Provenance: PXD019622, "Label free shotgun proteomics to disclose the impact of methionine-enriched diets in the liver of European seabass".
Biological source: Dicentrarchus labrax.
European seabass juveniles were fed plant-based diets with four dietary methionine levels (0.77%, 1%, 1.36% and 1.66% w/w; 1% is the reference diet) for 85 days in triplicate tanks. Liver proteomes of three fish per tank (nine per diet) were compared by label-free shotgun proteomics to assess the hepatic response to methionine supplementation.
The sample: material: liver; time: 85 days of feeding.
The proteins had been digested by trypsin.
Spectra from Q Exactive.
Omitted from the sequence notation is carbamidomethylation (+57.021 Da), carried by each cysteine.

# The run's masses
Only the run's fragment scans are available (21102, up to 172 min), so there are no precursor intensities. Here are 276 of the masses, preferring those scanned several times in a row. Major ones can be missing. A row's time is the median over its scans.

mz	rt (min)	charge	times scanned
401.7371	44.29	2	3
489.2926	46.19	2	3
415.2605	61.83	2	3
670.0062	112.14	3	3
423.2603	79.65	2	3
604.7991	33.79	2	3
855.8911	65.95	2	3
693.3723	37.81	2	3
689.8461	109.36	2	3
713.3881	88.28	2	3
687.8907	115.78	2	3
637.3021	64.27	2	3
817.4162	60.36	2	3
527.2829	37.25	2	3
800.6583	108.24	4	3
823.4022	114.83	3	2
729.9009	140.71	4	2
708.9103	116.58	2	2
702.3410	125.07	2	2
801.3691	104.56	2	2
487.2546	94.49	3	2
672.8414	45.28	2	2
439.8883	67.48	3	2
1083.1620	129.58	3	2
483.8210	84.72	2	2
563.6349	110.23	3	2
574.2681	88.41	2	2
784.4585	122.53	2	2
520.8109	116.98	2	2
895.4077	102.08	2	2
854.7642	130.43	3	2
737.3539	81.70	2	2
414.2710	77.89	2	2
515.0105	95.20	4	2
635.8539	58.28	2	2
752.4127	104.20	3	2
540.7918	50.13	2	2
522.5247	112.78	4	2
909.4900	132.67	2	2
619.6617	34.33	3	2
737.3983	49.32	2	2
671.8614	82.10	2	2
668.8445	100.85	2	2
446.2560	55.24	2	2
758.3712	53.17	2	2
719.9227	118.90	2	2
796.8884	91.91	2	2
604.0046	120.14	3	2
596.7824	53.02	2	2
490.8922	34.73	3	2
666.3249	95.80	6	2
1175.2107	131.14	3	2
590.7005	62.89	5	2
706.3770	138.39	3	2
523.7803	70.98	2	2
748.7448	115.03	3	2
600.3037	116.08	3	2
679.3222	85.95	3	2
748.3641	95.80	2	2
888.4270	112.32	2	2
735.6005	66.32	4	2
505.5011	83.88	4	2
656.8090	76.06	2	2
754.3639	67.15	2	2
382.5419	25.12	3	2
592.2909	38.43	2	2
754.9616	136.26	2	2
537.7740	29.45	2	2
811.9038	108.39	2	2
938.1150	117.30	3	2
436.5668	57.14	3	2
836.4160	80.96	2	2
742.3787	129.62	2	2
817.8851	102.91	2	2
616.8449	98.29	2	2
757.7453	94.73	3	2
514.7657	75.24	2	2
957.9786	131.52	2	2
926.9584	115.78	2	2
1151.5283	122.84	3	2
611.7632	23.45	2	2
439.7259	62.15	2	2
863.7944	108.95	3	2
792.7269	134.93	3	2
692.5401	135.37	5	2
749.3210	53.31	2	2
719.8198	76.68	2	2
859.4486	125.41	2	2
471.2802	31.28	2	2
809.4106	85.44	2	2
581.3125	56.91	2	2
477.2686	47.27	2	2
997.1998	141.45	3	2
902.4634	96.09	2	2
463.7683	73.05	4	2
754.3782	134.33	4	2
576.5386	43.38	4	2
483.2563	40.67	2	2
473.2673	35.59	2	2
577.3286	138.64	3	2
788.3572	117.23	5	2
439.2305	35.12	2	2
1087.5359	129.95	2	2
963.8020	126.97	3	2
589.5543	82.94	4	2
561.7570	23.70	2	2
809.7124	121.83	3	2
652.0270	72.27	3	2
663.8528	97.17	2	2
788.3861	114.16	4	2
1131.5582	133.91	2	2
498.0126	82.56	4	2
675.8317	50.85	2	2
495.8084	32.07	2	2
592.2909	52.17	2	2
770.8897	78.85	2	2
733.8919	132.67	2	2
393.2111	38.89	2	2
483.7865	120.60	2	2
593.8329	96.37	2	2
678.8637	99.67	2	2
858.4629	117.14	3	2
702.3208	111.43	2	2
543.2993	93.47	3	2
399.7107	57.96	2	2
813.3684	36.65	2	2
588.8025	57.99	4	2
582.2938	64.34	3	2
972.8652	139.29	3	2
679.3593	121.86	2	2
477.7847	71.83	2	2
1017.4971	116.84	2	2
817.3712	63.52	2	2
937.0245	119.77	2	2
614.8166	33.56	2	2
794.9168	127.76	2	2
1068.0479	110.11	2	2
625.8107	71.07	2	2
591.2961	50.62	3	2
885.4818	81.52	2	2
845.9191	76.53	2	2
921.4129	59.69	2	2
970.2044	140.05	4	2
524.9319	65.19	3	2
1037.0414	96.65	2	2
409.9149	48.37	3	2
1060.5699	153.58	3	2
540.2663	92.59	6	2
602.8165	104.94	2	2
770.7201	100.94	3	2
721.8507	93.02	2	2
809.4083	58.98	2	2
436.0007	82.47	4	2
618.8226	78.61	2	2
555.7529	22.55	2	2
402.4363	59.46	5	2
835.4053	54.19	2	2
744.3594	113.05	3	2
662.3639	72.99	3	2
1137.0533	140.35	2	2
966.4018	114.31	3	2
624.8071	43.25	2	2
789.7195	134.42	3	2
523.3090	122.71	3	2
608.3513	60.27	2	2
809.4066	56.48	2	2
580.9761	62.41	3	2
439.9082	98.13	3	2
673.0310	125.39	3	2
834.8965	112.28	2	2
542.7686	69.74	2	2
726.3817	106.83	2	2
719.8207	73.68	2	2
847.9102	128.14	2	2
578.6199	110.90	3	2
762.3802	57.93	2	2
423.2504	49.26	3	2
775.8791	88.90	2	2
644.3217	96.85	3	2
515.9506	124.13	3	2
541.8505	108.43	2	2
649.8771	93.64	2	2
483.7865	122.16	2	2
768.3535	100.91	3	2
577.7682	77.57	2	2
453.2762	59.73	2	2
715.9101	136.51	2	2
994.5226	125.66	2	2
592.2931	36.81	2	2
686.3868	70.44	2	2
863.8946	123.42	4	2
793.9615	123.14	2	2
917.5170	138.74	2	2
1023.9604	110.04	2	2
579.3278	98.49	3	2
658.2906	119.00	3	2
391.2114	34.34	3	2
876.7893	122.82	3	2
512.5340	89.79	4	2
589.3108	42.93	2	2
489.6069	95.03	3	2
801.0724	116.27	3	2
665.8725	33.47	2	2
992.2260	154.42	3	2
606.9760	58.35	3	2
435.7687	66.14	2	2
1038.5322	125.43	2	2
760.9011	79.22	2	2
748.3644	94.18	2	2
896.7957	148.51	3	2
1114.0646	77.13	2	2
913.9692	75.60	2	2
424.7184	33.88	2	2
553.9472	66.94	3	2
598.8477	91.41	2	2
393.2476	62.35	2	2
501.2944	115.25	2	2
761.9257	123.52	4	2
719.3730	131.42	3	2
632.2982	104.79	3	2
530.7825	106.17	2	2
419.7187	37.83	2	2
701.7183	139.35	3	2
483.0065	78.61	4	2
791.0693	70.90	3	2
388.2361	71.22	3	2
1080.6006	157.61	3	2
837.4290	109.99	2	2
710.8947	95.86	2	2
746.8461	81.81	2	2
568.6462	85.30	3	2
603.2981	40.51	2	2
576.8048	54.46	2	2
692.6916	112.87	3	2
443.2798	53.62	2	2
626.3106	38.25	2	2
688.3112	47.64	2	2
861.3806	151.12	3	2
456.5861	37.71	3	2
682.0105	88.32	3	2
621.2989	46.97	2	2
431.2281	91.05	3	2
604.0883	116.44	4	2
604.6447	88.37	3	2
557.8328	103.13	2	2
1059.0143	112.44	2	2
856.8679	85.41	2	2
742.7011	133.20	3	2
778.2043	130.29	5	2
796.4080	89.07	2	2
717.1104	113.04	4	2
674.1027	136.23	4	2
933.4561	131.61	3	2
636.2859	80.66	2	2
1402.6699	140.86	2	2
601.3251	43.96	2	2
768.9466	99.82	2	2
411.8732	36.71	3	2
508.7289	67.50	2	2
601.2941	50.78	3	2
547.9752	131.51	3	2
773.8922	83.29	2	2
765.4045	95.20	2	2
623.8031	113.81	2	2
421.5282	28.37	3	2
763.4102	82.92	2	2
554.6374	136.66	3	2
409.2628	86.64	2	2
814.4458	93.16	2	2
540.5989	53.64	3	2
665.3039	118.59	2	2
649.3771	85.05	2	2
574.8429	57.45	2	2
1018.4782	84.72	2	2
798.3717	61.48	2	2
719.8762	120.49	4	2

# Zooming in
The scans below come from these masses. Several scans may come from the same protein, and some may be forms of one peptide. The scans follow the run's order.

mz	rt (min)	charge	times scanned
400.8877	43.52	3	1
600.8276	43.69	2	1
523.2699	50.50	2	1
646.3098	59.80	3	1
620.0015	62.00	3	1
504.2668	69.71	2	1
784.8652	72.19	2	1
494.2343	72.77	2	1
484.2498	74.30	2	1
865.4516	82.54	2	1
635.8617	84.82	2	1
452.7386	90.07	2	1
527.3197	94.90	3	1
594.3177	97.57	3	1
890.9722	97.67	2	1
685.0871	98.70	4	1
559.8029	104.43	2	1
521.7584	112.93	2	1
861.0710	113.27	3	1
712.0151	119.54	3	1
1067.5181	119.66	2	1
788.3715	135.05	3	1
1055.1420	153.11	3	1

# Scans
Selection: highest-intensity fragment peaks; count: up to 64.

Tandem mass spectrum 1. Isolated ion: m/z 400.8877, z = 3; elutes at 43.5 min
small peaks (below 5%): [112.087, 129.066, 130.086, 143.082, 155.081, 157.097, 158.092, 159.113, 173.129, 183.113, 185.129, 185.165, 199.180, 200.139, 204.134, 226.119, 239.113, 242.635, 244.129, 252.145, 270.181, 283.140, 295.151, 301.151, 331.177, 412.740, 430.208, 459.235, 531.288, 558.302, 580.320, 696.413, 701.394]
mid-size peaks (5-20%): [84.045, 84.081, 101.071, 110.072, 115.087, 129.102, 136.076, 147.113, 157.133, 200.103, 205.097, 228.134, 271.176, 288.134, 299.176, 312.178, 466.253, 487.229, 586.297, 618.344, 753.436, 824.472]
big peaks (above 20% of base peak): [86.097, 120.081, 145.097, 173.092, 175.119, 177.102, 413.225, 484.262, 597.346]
Likeliest peptide: GFTAAGVIATHR
How sure: 99%
Close rivals: nothing close
Source protein: Pyrroline-5-carboxylate reductase (pycr1b, A0A8C4GR59)
Peak labels: 86.097 immonium L/I | 101.071 AG-CO internal | 110.072 immonium H | 112.087 immonium R-NH3 | 115.087 AA-CO internal | 120.081 immonium F | 129.066 AG internal | 129.102 GV-CO internal | 143.082 AA internal | 145.097 TA-CO internal | 155.081 TA-H2O internal | 157.097 GV internal | 157.133 IA-CO internal | 158.092 y1-NH3 | 173.092 TA internal | 175.119 y1 | 177.102 a2 | 185.129 IA internal | 200.103 AAG internal | 205.097 b2 | 226.119 TAA-H2O internal | 228.134 AGV internal | 239.113 TH internal | 242.635 y4++ | 244.129 TAA internal | 270.181 GVI internal | 288.134 b3-H2O | 295.151 y2-NH3 | 299.176 y5++ | 301.151 TAAG internal | 312.178 y2 | 412.740 y8++ | 413.225 y3 | 430.208 b5-H2O | 466.253 y4-H2O | 484.262 y4 | 487.229 b6-H2O | 580.320 y5-NH3 | 586.297 b7-H2O | 597.346 y5 | 696.413 y6 | 753.436 y7 | 824.472 y8

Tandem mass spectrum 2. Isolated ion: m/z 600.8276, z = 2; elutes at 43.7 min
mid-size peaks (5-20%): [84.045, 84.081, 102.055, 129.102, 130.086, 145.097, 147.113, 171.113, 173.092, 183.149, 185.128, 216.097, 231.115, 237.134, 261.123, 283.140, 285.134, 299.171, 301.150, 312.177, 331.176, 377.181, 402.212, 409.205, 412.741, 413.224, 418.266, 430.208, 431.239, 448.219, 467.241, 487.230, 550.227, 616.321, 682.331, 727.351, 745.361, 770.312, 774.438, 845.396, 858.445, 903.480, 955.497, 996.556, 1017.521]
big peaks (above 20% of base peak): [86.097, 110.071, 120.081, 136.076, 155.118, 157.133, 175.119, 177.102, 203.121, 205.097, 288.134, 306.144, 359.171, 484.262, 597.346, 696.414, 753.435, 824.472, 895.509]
The same neutral mass as scan 1, in a different charge state and at about the same time. The peaks in common include scan 1's y2, y3, y4, y5, y6, y7, y8 and y8++.
Likeliest peptide: GFTAAGVIATHR
How sure: 99%
Close rivals: nothing close
Source protein: Pyrroline-5-carboxylate reductase (pycr1b, A0A8C4GR59)
Peak labels: 86.097 immonium L/I | 110.071 immonium H | 120.081 immonium F | 145.097 TA-CO internal | 173.092 TA internal | 175.119 y1 | 177.102 a2 | 205.097 b2 | 288.134 b3-H2O | 301.150 TAAG internal | 306.144 b3 | 312.177 y2 | 359.171 b4-H2O | 377.181 b4 | 412.741 y8++ | 413.224 y3 | 430.208 b5-H2O | 448.219 b5 | 484.262 y4 | 487.230 b6-H2O | 597.346 y5 | 696.414 y6 | 753.435 y7 | 824.472 y8 | 895.509 y9 | 996.556 y10
Probable second peptide in the scan: ALNEEQVTGIK, charge 2, m/z 601.33; its peaks: 147.113 y1 | 185.128 b2 | 299.171 b3 | 418.266 y4 | 774.438 y7 | 903.480 y8 | 1017.521 y9

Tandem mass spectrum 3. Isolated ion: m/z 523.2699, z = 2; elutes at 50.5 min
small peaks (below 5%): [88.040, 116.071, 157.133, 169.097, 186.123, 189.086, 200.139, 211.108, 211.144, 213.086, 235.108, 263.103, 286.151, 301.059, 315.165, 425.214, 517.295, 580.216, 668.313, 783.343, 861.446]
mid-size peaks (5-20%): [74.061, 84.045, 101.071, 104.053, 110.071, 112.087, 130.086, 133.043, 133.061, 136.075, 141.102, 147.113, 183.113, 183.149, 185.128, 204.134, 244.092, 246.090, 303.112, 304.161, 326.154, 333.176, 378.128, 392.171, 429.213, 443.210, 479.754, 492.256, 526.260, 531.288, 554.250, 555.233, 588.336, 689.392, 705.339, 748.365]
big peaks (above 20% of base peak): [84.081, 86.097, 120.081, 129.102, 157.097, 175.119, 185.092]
Likeliest peptide: SPICAALEGK
How sure: 99%
Close rivals: nothing close
Source protein: NAD-dependent protein deacylase sirtuin-5, mitochondrial (sirt5, A0A8C4GUS0)
Peak labels: 84.045 immonium E-H2O | 84.081 immonium K-NH3 | 86.097 immonium L/I | 129.102 y1-H2O | 130.086 y1-NH3 | 133.043 immonium C(cam) | 147.113 y1 | 157.097 a2 | 185.092 b2 | 186.123 y2-H2O | 204.134 y2 | 303.112 CAA internal | 315.165 y3-H2O | 333.176 y3 | 479.754 y9++ | 517.295 y5 | 588.336 y6 | 748.365 y7 | 861.446 y8

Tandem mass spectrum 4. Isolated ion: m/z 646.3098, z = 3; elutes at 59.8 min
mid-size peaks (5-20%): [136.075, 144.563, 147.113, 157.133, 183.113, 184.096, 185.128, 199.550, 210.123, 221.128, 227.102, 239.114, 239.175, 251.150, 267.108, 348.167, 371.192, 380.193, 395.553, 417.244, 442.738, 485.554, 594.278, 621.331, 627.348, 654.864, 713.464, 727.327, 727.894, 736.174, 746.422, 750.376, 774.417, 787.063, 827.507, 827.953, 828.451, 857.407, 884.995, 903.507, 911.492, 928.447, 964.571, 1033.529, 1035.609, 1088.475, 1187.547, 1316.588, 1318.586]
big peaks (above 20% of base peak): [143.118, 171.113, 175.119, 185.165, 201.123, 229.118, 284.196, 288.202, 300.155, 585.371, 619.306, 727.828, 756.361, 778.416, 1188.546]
Likeliest peptide: DLAALHEVCATHSDELR
How sure: 99%
Close rivals: nothing close
Source protein: Ras GTPase-activating protein 1 (LOC127376648, A0A8C4P136)
Peak labels: 157.133 LA-CO internal | 175.119 y1 | 185.128 LA internal | 201.123 a2 | 229.118 b2 | 239.114 TH internal | 251.150 LH internal | 267.108 HE internal | 288.202 y2 | 300.155 b3 | 371.192 b4 | 380.193 LHE internal | 417.244 y3 | 594.278 y10++ | 619.306 y5 | 621.331 b6 | 727.327 y12++ | 727.828 y12++ isotope | 750.376 b7 | 756.361 y6 | 857.407 y7 | 928.447 y8 | 1088.475 y9 | 1187.547 y10 | 1188.546 y10 isotope | 1316.588 y11
Probable second peptide in the scan: VALVTFNSAAHNKPSLIR, charge 3, m/z 646.71; its peaks: 171.113 b2 | 284.196 b3 | 585.371 y5 | 713.464 y6 | 827.507 y7 | 964.571 y8 | 1035.609 y9

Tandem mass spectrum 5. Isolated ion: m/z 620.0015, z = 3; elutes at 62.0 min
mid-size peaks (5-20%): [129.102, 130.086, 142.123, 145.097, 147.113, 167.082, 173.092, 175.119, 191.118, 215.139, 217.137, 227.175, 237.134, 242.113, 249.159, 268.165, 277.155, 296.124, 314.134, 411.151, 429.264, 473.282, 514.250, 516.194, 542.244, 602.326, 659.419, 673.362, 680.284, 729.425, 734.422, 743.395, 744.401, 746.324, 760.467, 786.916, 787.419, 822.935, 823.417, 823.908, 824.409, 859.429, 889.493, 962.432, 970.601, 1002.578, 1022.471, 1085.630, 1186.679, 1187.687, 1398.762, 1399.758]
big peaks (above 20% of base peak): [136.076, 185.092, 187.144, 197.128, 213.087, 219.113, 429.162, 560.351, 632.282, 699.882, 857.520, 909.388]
Likeliest peptide: ITASSPDTDLPTVSGLRK
How sure: 99%
Close rivals: nothing close
Source protein: Pyrroline-5-carboxylate reductase (pycr1b, A0A8C4GR59)
Peak labels: 129.102 y1-H2O | 130.086 y1-NH3 | 147.113 y1 | 187.144 a2 | 197.128 b2-H2O | 215.139 b2 | 268.165 b3-H2O | 296.124 PDT-H2O internal | 314.134 PDT internal | 429.162 PDTD internal | 429.264 y8++ | 542.244 PDTDL internal | 560.351 y5 | 659.419 y6 | 699.882 y13++ | 743.395 y14++ | 760.467 y7 | 786.916 y15++ | 787.419 y15++ isotope | 857.520 y8 | 970.601 y9 | 1085.630 y10 | 1186.679 y11 | 1187.687 y11 isotope | 1398.762 y13 | 1399.758 y13 isotope

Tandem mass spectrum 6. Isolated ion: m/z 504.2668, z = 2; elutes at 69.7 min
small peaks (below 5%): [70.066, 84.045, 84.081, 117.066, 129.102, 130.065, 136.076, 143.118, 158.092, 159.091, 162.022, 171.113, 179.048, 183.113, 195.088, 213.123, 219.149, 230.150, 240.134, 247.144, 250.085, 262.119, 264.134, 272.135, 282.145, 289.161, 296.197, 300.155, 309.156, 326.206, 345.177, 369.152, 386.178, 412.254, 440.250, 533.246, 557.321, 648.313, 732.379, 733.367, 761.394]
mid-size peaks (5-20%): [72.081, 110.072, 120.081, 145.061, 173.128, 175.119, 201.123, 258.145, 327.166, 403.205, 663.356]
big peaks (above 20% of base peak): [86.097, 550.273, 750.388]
Likeliest peptide: SGLSLFNNR
How sure: 99%
Close rivals: nothing close
Source protein: Pyrroline-5-carboxylate reductase (pycr1b, A0A8C4GR59)
Peak labels: 86.097 immonium L/I | 117.066 a2 | 120.081 immonium F | 143.118 GL-CO internal | 145.061 b2 | 158.092 y1-NH3 | 171.113 GL internal | 173.128 LS-CO internal | 175.119 y1 | 183.113 LS-H2O internal | 201.123 LS internal | 230.150 a3 | 240.134 b3-H2O | 258.145 b3 | 262.119 FN internal | 272.135 y2-NH3 | 289.161 y2 | 327.166 b4-H2O | 345.177 b4 | 386.178 y3-NH3 | 403.205 y3 | 440.250 b5-H2O | 533.246 y4-NH3 | 550.273 y4 | 663.356 y5 | 732.379 y6-H2O | 733.367 y6-NH3 | 750.388 y6

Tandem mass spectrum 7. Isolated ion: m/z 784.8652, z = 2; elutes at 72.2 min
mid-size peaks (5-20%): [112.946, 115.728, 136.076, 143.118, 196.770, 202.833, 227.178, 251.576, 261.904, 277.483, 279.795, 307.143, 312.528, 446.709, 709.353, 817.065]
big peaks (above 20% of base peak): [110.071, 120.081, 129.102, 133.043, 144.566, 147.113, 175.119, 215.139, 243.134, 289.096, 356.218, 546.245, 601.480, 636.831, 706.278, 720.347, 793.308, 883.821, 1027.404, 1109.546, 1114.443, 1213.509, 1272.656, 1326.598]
Likeliest peptide: EIIVSSFSCPNCR
How sure: 99%
Close rivals: nothing close
Source protein: Zinc finger protein ZPR1 (ZNF259, E6ZGH0)
Peak labels: 120.081 immonium F | 133.043 immonium C(cam) | 175.119 y1 | 215.139 a2 | 227.178 II internal | 243.134 b2 | 356.218 b3 | 546.245 y4 | 706.278 y5 | 720.347 y12++ | 793.308 y6 | 1027.404 y8 | 1114.443 y9 | 1213.509 y10 | 1326.598 y11

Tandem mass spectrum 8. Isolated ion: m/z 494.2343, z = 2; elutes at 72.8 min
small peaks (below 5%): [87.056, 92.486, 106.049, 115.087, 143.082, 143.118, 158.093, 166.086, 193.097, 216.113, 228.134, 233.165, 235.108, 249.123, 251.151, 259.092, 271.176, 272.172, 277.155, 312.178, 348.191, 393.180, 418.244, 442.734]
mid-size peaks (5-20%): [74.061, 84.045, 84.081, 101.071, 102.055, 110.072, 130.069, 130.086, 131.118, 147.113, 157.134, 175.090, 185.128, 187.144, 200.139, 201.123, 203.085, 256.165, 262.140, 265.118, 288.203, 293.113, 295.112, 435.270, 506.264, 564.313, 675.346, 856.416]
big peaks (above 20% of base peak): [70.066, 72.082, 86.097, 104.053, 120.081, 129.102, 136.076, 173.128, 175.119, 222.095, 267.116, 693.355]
Likeliest peptide: MYEEFLR
How sure: 99%
Close rivals: nothing close
Source protein: cAMP-dependent protein kinase type I-alpha regulatory subunit (A0A8C4NPW5)
Peak labels: 84.045 immonium E-H2O | 86.097 immonium L/I | 102.055 immonium E | 104.053 immonium M | 120.081 immonium F | 136.076 immonium Y | 158.093 y1-NH3 | 175.119 y1 | 259.092 EE internal | 265.118 YE-CO internal | 267.116 a2 | 271.176 y2-NH3 | 288.203 y2 | 293.113 YE internal | 295.112 b2 | 418.244 y3-NH3 | 435.270 y3 | 564.313 y4 | 675.346 y5-H2O | 693.355 y5 | 856.416 y6

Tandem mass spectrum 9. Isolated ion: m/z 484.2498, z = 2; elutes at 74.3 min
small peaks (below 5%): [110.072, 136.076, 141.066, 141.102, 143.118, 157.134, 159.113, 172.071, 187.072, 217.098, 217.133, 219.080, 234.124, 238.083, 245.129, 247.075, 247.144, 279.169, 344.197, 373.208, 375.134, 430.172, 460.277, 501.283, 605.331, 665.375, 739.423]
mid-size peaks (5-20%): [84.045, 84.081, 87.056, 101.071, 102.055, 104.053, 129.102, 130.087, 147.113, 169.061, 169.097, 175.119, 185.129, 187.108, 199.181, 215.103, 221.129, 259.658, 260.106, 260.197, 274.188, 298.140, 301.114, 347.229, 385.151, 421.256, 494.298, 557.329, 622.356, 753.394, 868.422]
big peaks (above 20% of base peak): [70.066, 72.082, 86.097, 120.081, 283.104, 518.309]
Likeliest peptide: VDMQFSLK
How sure: 99%
Close rivals: nothing close
Source protein: a variant or close relative of UDP-glucuronosyltransferase (A0A8C4DCV4)
Peak labels: 72.082 immonium V | 84.045 immonium Q-NH3 | 84.081 immonium K-NH3 | 86.097 immonium L/I | 101.071 immonium Q | 104.053 immonium M | 120.081 immonium F | 129.102 y1-H2O | 130.087 y1-NH3 | 147.113 y1 | 187.108 a2 | 215.103 b2 | 219.080 DM-CO internal | 247.075 DM internal | 260.106 MQ internal | 260.197 y2 | 347.229 y3 | 375.134 DMQ internal | 494.298 y4 | 605.331 y5-NH3 | 622.356 y5 | 753.394 y6 | 868.422 y7
Probable second peptide in the scan: EGNFPFVR, charge 2, m/z 483.25; its peaks: 175.119 y1 | 187.072 b2 | 274.188 y2 | 301.114 b3 | 421.256 y3 | 518.309 y4 | 665.375 y5

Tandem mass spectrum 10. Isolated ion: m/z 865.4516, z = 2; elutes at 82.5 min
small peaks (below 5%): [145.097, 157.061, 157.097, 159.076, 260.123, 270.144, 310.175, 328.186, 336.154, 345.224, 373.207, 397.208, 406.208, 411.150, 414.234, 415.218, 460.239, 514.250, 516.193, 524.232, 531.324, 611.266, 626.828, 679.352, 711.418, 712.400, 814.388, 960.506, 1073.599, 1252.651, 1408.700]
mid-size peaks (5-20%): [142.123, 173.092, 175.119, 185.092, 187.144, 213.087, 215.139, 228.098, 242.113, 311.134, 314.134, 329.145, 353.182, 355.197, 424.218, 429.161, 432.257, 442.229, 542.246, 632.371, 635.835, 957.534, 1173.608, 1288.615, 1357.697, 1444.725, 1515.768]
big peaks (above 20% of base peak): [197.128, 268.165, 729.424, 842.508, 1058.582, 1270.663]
Against scan 5, the neutral mass is about 128.09 Da lighter. The peaks in common include scan 5's b2. Shifted by that mass: that scan's y5 to 432.257 (y4 here), y6 to 531.324 (y5 here), y7 to 632.371 (y6 here), y8 to 729.424 (y7 here), y9 to 842.508 (y8 here).
Likeliest peptide: ITASSPDTDLPTVSGLR
How sure: 99%
Close rivals: nothing close
Source protein: Pyrroline-5-carboxylate reductase (pycr1b, A0A8C4GR59)
Peak labels: 145.097 TA-CO internal | 157.097 SP-CO internal | 159.076 AS internal | 173.092 TA internal | 175.119 y1 | 185.092 SP internal | 187.144 a2 | 197.128 b2-H2O | 213.087 PD internal | 215.139 b2 | 242.113 TAS-H2O internal | 260.123 TAS internal | 268.165 b3-H2O | 314.134 PDT internal | 345.224 y3 | 355.197 b4-H2O | 373.207 b4 | 429.161 PDTD internal | 432.257 y4 | 442.229 b5-H2O | 460.239 b5 | 531.324 y5 | 542.246 PDTDL internal | 626.828 y12-H2O++ | 632.371 y6 | 635.835 y12++ | 679.352 y13++ | 711.418 y7-H2O | 712.400 y7-NH3 | 729.424 y7 | 842.508 y8 | 957.534 y9 | 1058.582 y10 | 1173.608 y11 | 1252.651 y12-H2O | 1270.663 y12 | 1357.697 y13 | 1444.725 y14 | 1515.768 y15

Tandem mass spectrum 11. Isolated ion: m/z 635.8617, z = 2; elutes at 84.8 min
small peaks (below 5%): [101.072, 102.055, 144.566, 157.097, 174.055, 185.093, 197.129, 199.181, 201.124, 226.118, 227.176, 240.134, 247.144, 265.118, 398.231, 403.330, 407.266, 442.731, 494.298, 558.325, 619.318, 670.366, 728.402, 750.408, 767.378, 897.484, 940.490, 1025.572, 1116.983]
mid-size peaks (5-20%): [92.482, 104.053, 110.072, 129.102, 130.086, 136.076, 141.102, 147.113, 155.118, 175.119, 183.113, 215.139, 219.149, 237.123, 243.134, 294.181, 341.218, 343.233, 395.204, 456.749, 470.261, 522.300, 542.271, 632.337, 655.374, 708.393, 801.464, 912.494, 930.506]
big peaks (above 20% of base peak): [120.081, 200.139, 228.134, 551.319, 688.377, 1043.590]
Likeliest peptide: NILEIHGSLFK
How sure: 99%
Close rivals: nothing close
Source protein: NAD-dependent protein deacylase sirtuin-5, mitochondrial (sirt5, A0A8C4GUS0)
Peak labels: 102.055 immonium E | 110.072 immonium H | 120.081 immonium F | 129.102 y1-H2O | 130.086 y1-NH3 | 147.113 y1 | 183.113 SL-H2O internal | 199.181 IL-CO internal | 200.139 a2 | 201.124 SL internal | 215.139 LE-CO internal | 227.176 IL internal | 228.134 b2 | 243.134 LE internal | 294.181 y2 | 341.218 b3 | 395.204 IHGS internal | 407.266 y3 | 456.749 y8-H2O++ | 470.261 b4 | 494.298 y4 | 522.300 y9++ | 551.319 y5 | 670.366 y6-H2O | 688.377 y6 | 801.464 y7 | 912.494 y8-H2O | 930.506 y8 | 1025.572 y9-H2O | 1043.590 y9

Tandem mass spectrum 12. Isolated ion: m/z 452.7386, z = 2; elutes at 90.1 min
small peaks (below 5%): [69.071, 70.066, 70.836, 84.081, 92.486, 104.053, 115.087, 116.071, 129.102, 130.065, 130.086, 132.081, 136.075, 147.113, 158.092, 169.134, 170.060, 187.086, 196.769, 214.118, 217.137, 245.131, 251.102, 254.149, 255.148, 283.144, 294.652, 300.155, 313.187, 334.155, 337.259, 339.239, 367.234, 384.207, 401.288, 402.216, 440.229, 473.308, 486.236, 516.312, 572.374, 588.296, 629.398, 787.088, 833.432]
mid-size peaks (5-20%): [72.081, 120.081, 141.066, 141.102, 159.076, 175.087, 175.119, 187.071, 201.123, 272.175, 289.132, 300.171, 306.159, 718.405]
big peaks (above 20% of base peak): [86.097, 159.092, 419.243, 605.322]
Likeliest peptide: ADIWLMR
How sure: 65%
Close rivals: ADLWLMR, probability 30%
Source protein: UDP-glucuronosyltransferase (A0A8C4DCV4)
Peak labels (first sequence): 86.097 immonium L/I | 104.053 immonium M | 158.092 y1-NH3 | 159.076 a2 | 159.092 immonium W | 175.119 y1 | 187.071 b2 | 217.137 LM-CO internal | 245.131 LM internal | 272.175 IW-CO internal | 289.132 y2-NH3 | 294.652 y4-NH3++ | 300.155 b3 | 300.171 IW internal | 306.159 y2 | 402.216 y3-NH3 | 419.243 y3 | 486.236 b4 | 588.296 y4-NH3 | 605.322 y4 | 718.405 y5 | 833.432 y6

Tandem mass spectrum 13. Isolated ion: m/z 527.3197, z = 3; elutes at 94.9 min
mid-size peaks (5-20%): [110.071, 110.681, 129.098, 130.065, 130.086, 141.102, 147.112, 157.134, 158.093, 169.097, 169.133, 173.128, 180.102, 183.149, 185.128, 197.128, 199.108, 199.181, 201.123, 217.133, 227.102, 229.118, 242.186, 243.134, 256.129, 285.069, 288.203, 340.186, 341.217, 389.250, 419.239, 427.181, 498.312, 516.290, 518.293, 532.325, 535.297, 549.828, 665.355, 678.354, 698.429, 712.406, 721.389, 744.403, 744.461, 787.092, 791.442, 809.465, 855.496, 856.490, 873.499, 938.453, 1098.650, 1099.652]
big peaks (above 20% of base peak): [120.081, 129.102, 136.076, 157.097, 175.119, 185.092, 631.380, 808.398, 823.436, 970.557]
Likeliest peptide: SPALLKPELLETIR
How sure: 99%
Close rivals: nothing close
Source protein: UBX domain-containing protein 6 (ubxn6, A0A8C4NQH9)
Peak labels: 157.097 a2 | 158.093 y1-NH3 | 175.119 y1 | 185.092 b2 | 256.129 b3 | 288.203 y2 | 340.186 PEL internal | 389.250 y3 | 518.293 y4 | 549.828 y9++ | 631.380 y5 | 698.429 y12++ | 744.461 y6 | 855.496 y7-H2O | 873.499 y7 | 970.557 y8 | 1098.650 y9 | 1099.652 y9 isotope

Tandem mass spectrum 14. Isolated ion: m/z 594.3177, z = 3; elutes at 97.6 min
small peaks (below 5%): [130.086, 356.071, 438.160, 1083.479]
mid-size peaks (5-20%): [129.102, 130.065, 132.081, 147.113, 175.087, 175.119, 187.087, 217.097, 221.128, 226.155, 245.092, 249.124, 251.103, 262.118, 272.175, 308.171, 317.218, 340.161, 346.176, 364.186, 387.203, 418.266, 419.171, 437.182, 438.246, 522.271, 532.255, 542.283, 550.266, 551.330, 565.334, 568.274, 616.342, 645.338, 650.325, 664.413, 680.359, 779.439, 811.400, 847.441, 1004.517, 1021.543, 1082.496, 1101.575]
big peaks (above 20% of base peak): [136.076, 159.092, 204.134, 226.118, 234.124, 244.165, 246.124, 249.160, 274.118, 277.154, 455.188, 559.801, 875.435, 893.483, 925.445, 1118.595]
Likeliest peptide: IYSWIPQNDLLGHPK
How sure: 99%
Close rivals: nothing close
Source protein: UDP-glucuronosyltransferase (A0A8C4DCV4)
Peak labels: 129.102 y1-H2O | 130.086 y1-NH3 | 136.076 immonium Y | 147.113 y1 | 159.092 immonium W | 226.118 PQ internal | 226.155 y2-H2O | 244.165 y2 | 246.124 SW-CO internal | 249.160 a2 | 251.103 YS internal | 274.118 SW internal | 277.154 b2 | 308.171 LGH internal | 340.161 PQN internal | 346.176 b3-H2O | 364.186 b3 | 387.203 SWI internal | 419.171 YSW-H2O internal | 437.182 YSW internal | 438.246 y4 | 455.188 PQND internal | 522.271 a4 | 532.255 b4-H2O | 550.266 b4 | 551.330 y5 | 559.801 y10++ | 568.274 PQNDL internal | 616.342 y11++ | 645.338 b5-H2O | 664.413 y6 | 779.439 y7 | 893.483 y8 | 1004.517 y9-NH3 | 1021.543 y9 | 1101.575 y10-NH3 | 1118.595 y10

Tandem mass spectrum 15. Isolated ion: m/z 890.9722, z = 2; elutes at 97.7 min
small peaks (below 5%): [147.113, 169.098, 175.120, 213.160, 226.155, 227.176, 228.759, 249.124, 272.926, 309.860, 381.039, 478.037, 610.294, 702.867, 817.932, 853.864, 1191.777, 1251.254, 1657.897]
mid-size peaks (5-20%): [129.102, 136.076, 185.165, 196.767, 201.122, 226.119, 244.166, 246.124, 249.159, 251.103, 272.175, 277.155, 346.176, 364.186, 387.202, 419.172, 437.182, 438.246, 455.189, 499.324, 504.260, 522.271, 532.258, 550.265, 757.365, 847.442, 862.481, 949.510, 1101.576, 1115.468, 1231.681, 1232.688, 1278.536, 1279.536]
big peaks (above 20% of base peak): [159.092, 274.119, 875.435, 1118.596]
The same neutral mass as scan 14, at another charge and at about the same time. Shared peaks include that scan's b2, b3, b4, y1, y2, y4 and y10.
Likeliest peptide: IYSWIPQNDLLGHPK
How sure: 99%
Close rivals: nothing close
Source protein: UDP-glucuronosyltransferase (A0A8C4DCV4)
Peak labels: 129.102 y1-H2O | 136.076 immonium Y | 147.113 y1 | 159.092 immonium W | 226.119 PQ internal | 226.155 y2-H2O | 227.176 LL internal | 244.166 y2 | 246.124 SW-CO internal | 249.159 a2 | 251.103 YS internal | 274.119 SW internal | 277.155 b2 | 346.176 b3-H2O | 364.186 b3 | 387.202 SWI internal | 419.172 YSW-H2O internal | 437.182 YSW internal | 438.246 y4 | 455.189 PQND internal | 522.271 a4 | 532.258 b4-H2O | 550.265 b4 | 1101.576 y10-NH3 | 1118.596 y10 | 1231.681 y11 | 1232.688 y11 isotope

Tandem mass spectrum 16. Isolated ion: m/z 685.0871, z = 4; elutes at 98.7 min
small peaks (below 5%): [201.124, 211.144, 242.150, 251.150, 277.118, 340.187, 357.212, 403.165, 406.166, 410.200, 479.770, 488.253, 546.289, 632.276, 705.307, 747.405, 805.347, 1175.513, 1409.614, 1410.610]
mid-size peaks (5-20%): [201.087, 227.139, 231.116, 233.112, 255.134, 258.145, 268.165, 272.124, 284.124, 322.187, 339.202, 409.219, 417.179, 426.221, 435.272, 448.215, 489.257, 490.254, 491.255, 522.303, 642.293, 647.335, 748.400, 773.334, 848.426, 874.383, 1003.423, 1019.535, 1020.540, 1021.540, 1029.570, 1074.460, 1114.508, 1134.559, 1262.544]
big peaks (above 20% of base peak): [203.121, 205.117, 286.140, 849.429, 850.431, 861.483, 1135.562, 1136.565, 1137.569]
Likeliest peptide: LAHLSPELPAVAEFSTAETMGHSADR
How sure: 99%
Close rivals: nothing close
Source protein: Trifunctional enzyme subunit beta, mitochondrial (hadhb, A0A8C4DLP6)
Peak labels: 242.150 AVA internal | 268.165 PAV internal | 322.187 b3 | 339.202 PAVA internal | 340.187 PEL internal | 409.219 AHLS internal | 435.272 b4 | 448.215 y4 | 479.770 b9++ | 522.303 b5 | 642.293 y6 | 705.307 y13++ | 748.400 b7 | 773.334 y7 | 805.347 y15++ | 861.483 b8 | 874.383 y8 | 1003.423 y9 | 1029.570 b10 | 1074.460 y10 | 1136.565 b22-H2O++ | 1175.513 y11 | 1262.544 y12 | 1409.614 y13 | 1410.610 y13 isotope

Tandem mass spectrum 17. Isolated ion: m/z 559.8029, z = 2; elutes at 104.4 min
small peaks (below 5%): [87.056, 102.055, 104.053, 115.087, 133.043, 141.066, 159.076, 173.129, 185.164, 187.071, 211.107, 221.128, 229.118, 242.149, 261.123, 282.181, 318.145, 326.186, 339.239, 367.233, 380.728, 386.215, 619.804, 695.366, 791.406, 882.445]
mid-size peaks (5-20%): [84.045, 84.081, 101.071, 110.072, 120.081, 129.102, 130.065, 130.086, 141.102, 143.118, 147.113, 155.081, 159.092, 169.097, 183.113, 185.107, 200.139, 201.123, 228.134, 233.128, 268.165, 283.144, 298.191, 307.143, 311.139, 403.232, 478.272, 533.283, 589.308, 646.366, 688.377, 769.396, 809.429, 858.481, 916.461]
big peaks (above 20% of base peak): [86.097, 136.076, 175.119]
Likeliest peptide: YPGLVWIDR
How sure: 99%
Close rivals: nothing close
Source protein: Interferon regulatory factor 6 (irf6, A0A8C4HYE2)
Peak labels: 86.097 immonium L/I | 136.076 immonium Y | 155.081 PG internal | 159.092 immonium W | 175.119 y1 | 201.123 ID-CO internal | 229.118 ID internal | 233.128 a2 | 261.123 b2 | 268.165 PGL internal | 318.145 b3 | 367.233 PGLV internal | 403.232 y3 | 478.272 y8++ | 589.308 y4 | 688.377 y5 | 858.481 y7

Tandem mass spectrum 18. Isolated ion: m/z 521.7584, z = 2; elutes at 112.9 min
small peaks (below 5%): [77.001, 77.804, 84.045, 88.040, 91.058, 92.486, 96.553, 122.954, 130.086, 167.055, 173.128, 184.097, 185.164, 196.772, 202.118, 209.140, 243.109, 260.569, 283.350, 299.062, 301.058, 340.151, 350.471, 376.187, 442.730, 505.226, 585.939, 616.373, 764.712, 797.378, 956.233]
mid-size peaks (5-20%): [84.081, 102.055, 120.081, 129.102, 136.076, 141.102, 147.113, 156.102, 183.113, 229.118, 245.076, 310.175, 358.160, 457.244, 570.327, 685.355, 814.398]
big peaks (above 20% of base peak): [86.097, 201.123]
Likeliest peptide: DIEDLFYK
How sure: 99%
Close rivals: nothing close
Source protein: Serine/arginine-rich splicing factor 9 (srsf9, A0A8P4KL54)
Peak labels: 84.045 immonium E-H2O | 84.081 immonium K-NH3 | 86.097 immonium L/I | 88.040 a1 | 102.055 immonium E | 120.081 immonium F | 129.102 y1-H2O | 130.086 y1-NH3 | 136.076 immonium Y | 147.113 y1 | 201.123 a2 | 229.118 b2 | 245.076 ED internal | 310.175 y2 | 340.151 b3-H2O | 358.160 b3 | 376.187 DLF internal | 457.244 y3 | 505.226 EDLF internal | 570.327 y4 | 685.355 y5 | 797.378 y6-NH3 | 814.398 y6

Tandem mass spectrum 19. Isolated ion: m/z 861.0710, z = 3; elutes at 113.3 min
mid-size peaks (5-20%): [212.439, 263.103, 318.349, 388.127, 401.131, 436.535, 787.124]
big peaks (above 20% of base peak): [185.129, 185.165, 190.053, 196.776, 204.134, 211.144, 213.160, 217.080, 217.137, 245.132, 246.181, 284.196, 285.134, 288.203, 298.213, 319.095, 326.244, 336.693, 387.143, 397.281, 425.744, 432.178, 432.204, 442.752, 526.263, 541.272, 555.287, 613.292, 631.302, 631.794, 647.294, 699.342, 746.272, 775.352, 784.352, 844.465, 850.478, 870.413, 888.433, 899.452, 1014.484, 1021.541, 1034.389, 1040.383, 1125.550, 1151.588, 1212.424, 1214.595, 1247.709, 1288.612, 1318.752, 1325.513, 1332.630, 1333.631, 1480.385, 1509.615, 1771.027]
Likeliest peptide: LMISDSELSDEFSLDTVGSHGDVK
How sure: 90%
Close rivals: nothing close
Source protein: Vacuolar protein sorting 13 homolog A (vps13a, A0A8P4KI59)
Peak labels: 217.137 a2 | 245.132 b2 | 246.181 y2 | 555.287 y5 | 699.342 y7 | 899.452 y9 | 1014.484 y10 | 1214.595 y12

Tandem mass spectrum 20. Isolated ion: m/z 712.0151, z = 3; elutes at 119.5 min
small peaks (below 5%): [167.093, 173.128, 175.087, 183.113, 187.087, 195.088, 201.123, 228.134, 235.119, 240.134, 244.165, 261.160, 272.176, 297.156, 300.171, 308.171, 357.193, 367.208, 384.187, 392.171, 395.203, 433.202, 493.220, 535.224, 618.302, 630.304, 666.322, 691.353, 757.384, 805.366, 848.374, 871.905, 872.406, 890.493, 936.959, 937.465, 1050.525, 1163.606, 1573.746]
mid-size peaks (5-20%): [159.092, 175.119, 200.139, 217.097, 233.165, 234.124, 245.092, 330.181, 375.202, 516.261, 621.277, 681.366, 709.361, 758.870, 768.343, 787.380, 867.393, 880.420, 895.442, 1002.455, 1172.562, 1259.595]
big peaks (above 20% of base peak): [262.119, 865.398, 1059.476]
Likeliest peptide: FNLWGGSLSLGHPFGATGCR
How sure: 99%
Close rivals: nothing close
Source protein: Trifunctional enzyme subunit beta, mitochondrial (hadhb, A0A8C4DLP6)
Peak labels: 159.092 immonium W | 167.093 GH-CO internal | 173.128 SL-CO internal | 175.119 y1 | 183.113 SL-H2O internal | 195.088 GH internal | 200.139 NL-CO internal | 201.123 SL internal | 228.134 NL internal | 234.124 a2 | 235.119 HP internal | 245.092 b2-NH3 | 262.119 b2 | 272.176 LW-CO internal | 300.171 LW internal | 308.171 LGH internal | 357.193 b3-H2O | 375.202 b3 | 392.171 y3 | 395.203 SLGH internal | 433.202 y8++ | 493.220 y4 | 618.302 b5 | 621.277 y6 | 630.304 y12++ | 757.384 b14++ | 758.870 y15++ | 768.343 y7 | 787.380 y16++ | 848.374 y8-NH3 | 865.398 y8 | 871.905 y17-NH3++ | 872.406 y17-NH3++ isotope | 880.420 y17++ | 936.959 y18++ | 937.465 y18++ isotope | 1002.455 y9 | 1059.476 y10 | 1172.562 y11 | 1259.595 y12 | 1573.746 y16

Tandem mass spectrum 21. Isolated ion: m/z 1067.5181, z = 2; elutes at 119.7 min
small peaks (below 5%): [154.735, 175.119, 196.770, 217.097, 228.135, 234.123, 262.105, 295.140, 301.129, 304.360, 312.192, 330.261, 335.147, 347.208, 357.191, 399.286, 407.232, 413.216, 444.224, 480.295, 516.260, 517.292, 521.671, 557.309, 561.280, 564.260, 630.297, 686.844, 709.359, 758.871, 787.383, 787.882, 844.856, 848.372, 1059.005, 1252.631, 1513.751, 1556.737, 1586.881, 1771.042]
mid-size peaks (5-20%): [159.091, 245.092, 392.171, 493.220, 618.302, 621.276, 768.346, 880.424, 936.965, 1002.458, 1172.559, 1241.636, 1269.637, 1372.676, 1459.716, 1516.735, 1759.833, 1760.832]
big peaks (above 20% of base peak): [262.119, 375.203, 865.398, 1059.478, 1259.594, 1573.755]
The same neutral mass as scan 20, in a different charge state and at about the same time. Recurring here: scan 20's y11, y12, y12++, y15++, y16, y16++, y17++ and y18++.
Likeliest peptide: FNLWGGSLSLGHPFGATGCR
How sure: 99%
Close rivals: nothing close
Source protein: Trifunctional enzyme subunit beta, mitochondrial (hadhb, A0A8C4DLP6)
Peak labels: 159.091 immonium W | 175.119 y1 | 228.135 NL internal | 234.123 a2 | 245.092 b2-NH3 | 262.119 b2 | 301.129 WGG internal | 335.147 y2 | 347.208 a3 | 357.191 b3-H2O | 375.203 b3 | 392.171 y3 | 493.220 y4 | 561.280 b4 | 564.260 y5 | 618.302 b5 | 621.276 y6 | 630.297 y12++ | 686.844 y13++ | 758.871 y15++ | 768.346 y7 | 787.383 y16++ | 787.882 y16++ isotope | 848.372 y8-NH3 | 865.398 y8 | 880.424 y17++ | 936.965 y18++ | 1002.458 y9 | 1059.005 p-NH3++ | 1059.478 y10 | 1172.559 y11 | 1241.636 a12 | 1259.594 y12 | 1269.637 b12 | 1372.676 y13 | 1459.716 y14 | 1513.751 b14 | 1516.735 y15 | 1556.737 y16-NH3 | 1573.755 y16 | 1759.833 y17 | 1760.832 y17 isotope

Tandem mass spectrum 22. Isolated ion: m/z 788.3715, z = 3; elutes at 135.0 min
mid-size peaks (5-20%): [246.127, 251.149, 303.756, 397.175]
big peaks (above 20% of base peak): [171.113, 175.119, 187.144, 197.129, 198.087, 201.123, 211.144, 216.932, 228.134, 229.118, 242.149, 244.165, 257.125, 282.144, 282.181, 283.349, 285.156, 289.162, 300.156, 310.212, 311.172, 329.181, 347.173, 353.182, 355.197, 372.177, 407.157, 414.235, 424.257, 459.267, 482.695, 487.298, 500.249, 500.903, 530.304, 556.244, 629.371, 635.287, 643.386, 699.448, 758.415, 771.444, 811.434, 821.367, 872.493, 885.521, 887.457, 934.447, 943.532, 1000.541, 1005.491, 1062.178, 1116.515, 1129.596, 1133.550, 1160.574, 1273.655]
Likeliest peptide: VQSDSDGCLQLCLEEVANGLR
How sure: 99%
Close rivals: nothing close
Source protein: HHIP like 1 (A0A8C4NQG5)
Peak labels: 175.119 y1 | 228.134 b2 | 459.267 y4 | 530.304 y5 | 629.371 y6 | 758.415 y7 | 887.457 y8 | 1000.541 y9 | 1160.574 y10 | 1273.655 y11
Probable second peptide in the scan: LNTLQALWMMEPK, charge 2, m/z 787.91; its peaks: 244.165 y2 | 329.181 b3 | 635.287 y5 | 821.367 y6 | 934.447 y7 | 1005.491 y8 | 1133.550 y9

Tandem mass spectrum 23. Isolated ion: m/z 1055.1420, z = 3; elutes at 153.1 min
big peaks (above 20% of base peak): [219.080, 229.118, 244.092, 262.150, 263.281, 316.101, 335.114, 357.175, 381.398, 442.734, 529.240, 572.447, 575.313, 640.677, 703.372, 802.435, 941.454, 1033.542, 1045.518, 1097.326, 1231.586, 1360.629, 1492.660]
Likeliest peptide: LDQIDDLQDQLEDMMEDANEVQEALSR
How sure: 90%
Close rivals: nothing close
Source protein: Charged multivesicular body protein 5 (chmp5a, A0A8P4GSX8)
Peak labels: 229.118 b2 | 244.092 DQ internal | 262.150 y2 | 357.175 b3 | 575.313 y5 | 703.372 y6 | 802.435 y7 | 941.454 b8 | 1045.518 y9 | 1231.586 y11 | 1360.629 y12

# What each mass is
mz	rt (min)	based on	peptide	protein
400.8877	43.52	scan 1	GFTAAGVIATHR	pycr1b
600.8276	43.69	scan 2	GFTAAGVIATHR	pycr1b
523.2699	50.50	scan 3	SPICAALEGK	sirt5
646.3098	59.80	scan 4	DLAALHEVCATHSDELR	Ras GTPase-activating protein 1 (A0A8C4P136)
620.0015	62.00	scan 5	ITASSPDTDLPTVSGLRK	pycr1b
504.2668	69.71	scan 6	SGLSLFNNR	pycr1b
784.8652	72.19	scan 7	EIIVSSFSCPNCR	ZNF259
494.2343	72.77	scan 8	MYEEFLR	cAMP-dependent protein kinase type I-alpha regulatory subunit (A0A8C4NPW5)
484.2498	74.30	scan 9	VDMQFSLK	a variant or close relative of UDP-glucuronosyltransferase (A0A8C4DCV4)
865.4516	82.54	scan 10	ITASSPDTDLPTVSGLR	pycr1b
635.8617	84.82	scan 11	NILEIHGSLFK	sirt5
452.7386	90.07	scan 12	ADIWLMR (I or L uncertain)	UDP-glucuronosyltransferase (A0A8C4DCV4)
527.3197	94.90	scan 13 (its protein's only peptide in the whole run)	SPALLKPELLETIR	ubxn6 (rests on one peptide)
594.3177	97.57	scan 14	IYSWIPQNDLLGHPK	UDP-glucuronosyltransferase (A0A8C4DCV4)
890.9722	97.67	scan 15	IYSWIPQNDLLGHPK	UDP-glucuronosyltransferase (A0A8C4DCV4)
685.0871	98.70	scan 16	LAHLSPELPAVAEFSTAETMGHSADR	hadhb
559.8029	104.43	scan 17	YPGLVWIDR	irf6
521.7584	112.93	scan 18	DIEDLFYK	srsf9
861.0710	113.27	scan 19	LMISDSELSDEFSLDTVGSHGDVK	vps13a
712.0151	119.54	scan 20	FNLWGGSLSLGHPFGATGCR	hadhb
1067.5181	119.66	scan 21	FNLWGGSLSLGHPFGATGCR	hadhb
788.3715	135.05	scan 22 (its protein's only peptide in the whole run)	VQSDSDGCLQLCLEEVANGLR	HHIP like 1 (A0A8C4NQG5) (rests on one peptide)
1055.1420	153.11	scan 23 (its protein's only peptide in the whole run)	LDQIDDLQDQLEDMMEDANEVQEALSR	chmp5a (rests on one peptide)

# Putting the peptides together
- Scans 1, 2, 5, 6 and 10: 4 peptides of Pyrroline-5-carboxylate reductase (pycr1b, A0A8C4GR59). These scans cover residues 32-61 and 322-330 of its 337 residues.
- Scans 3 and 11: 2 peptides of NAD-dependent protein deacylase sirtuin-5, mitochondrial (sirt5, A0A8C4GUS0). These scans cover residues 149-159 and 174-183 of its 305 residues.
- Scans 9, 12, 14 and 15: 3 peptides of UDP-glucuronosyltransferase (A0A8C4DCV4) or of its close relatives.
- Scans 16, 20 and 21: 2 peptides of Trifunctional enzyme subunit beta, mitochondrial (hadhb, A0A8C4DLP6). These scans cover residues 207-232 and 420-439 of its 477 residues.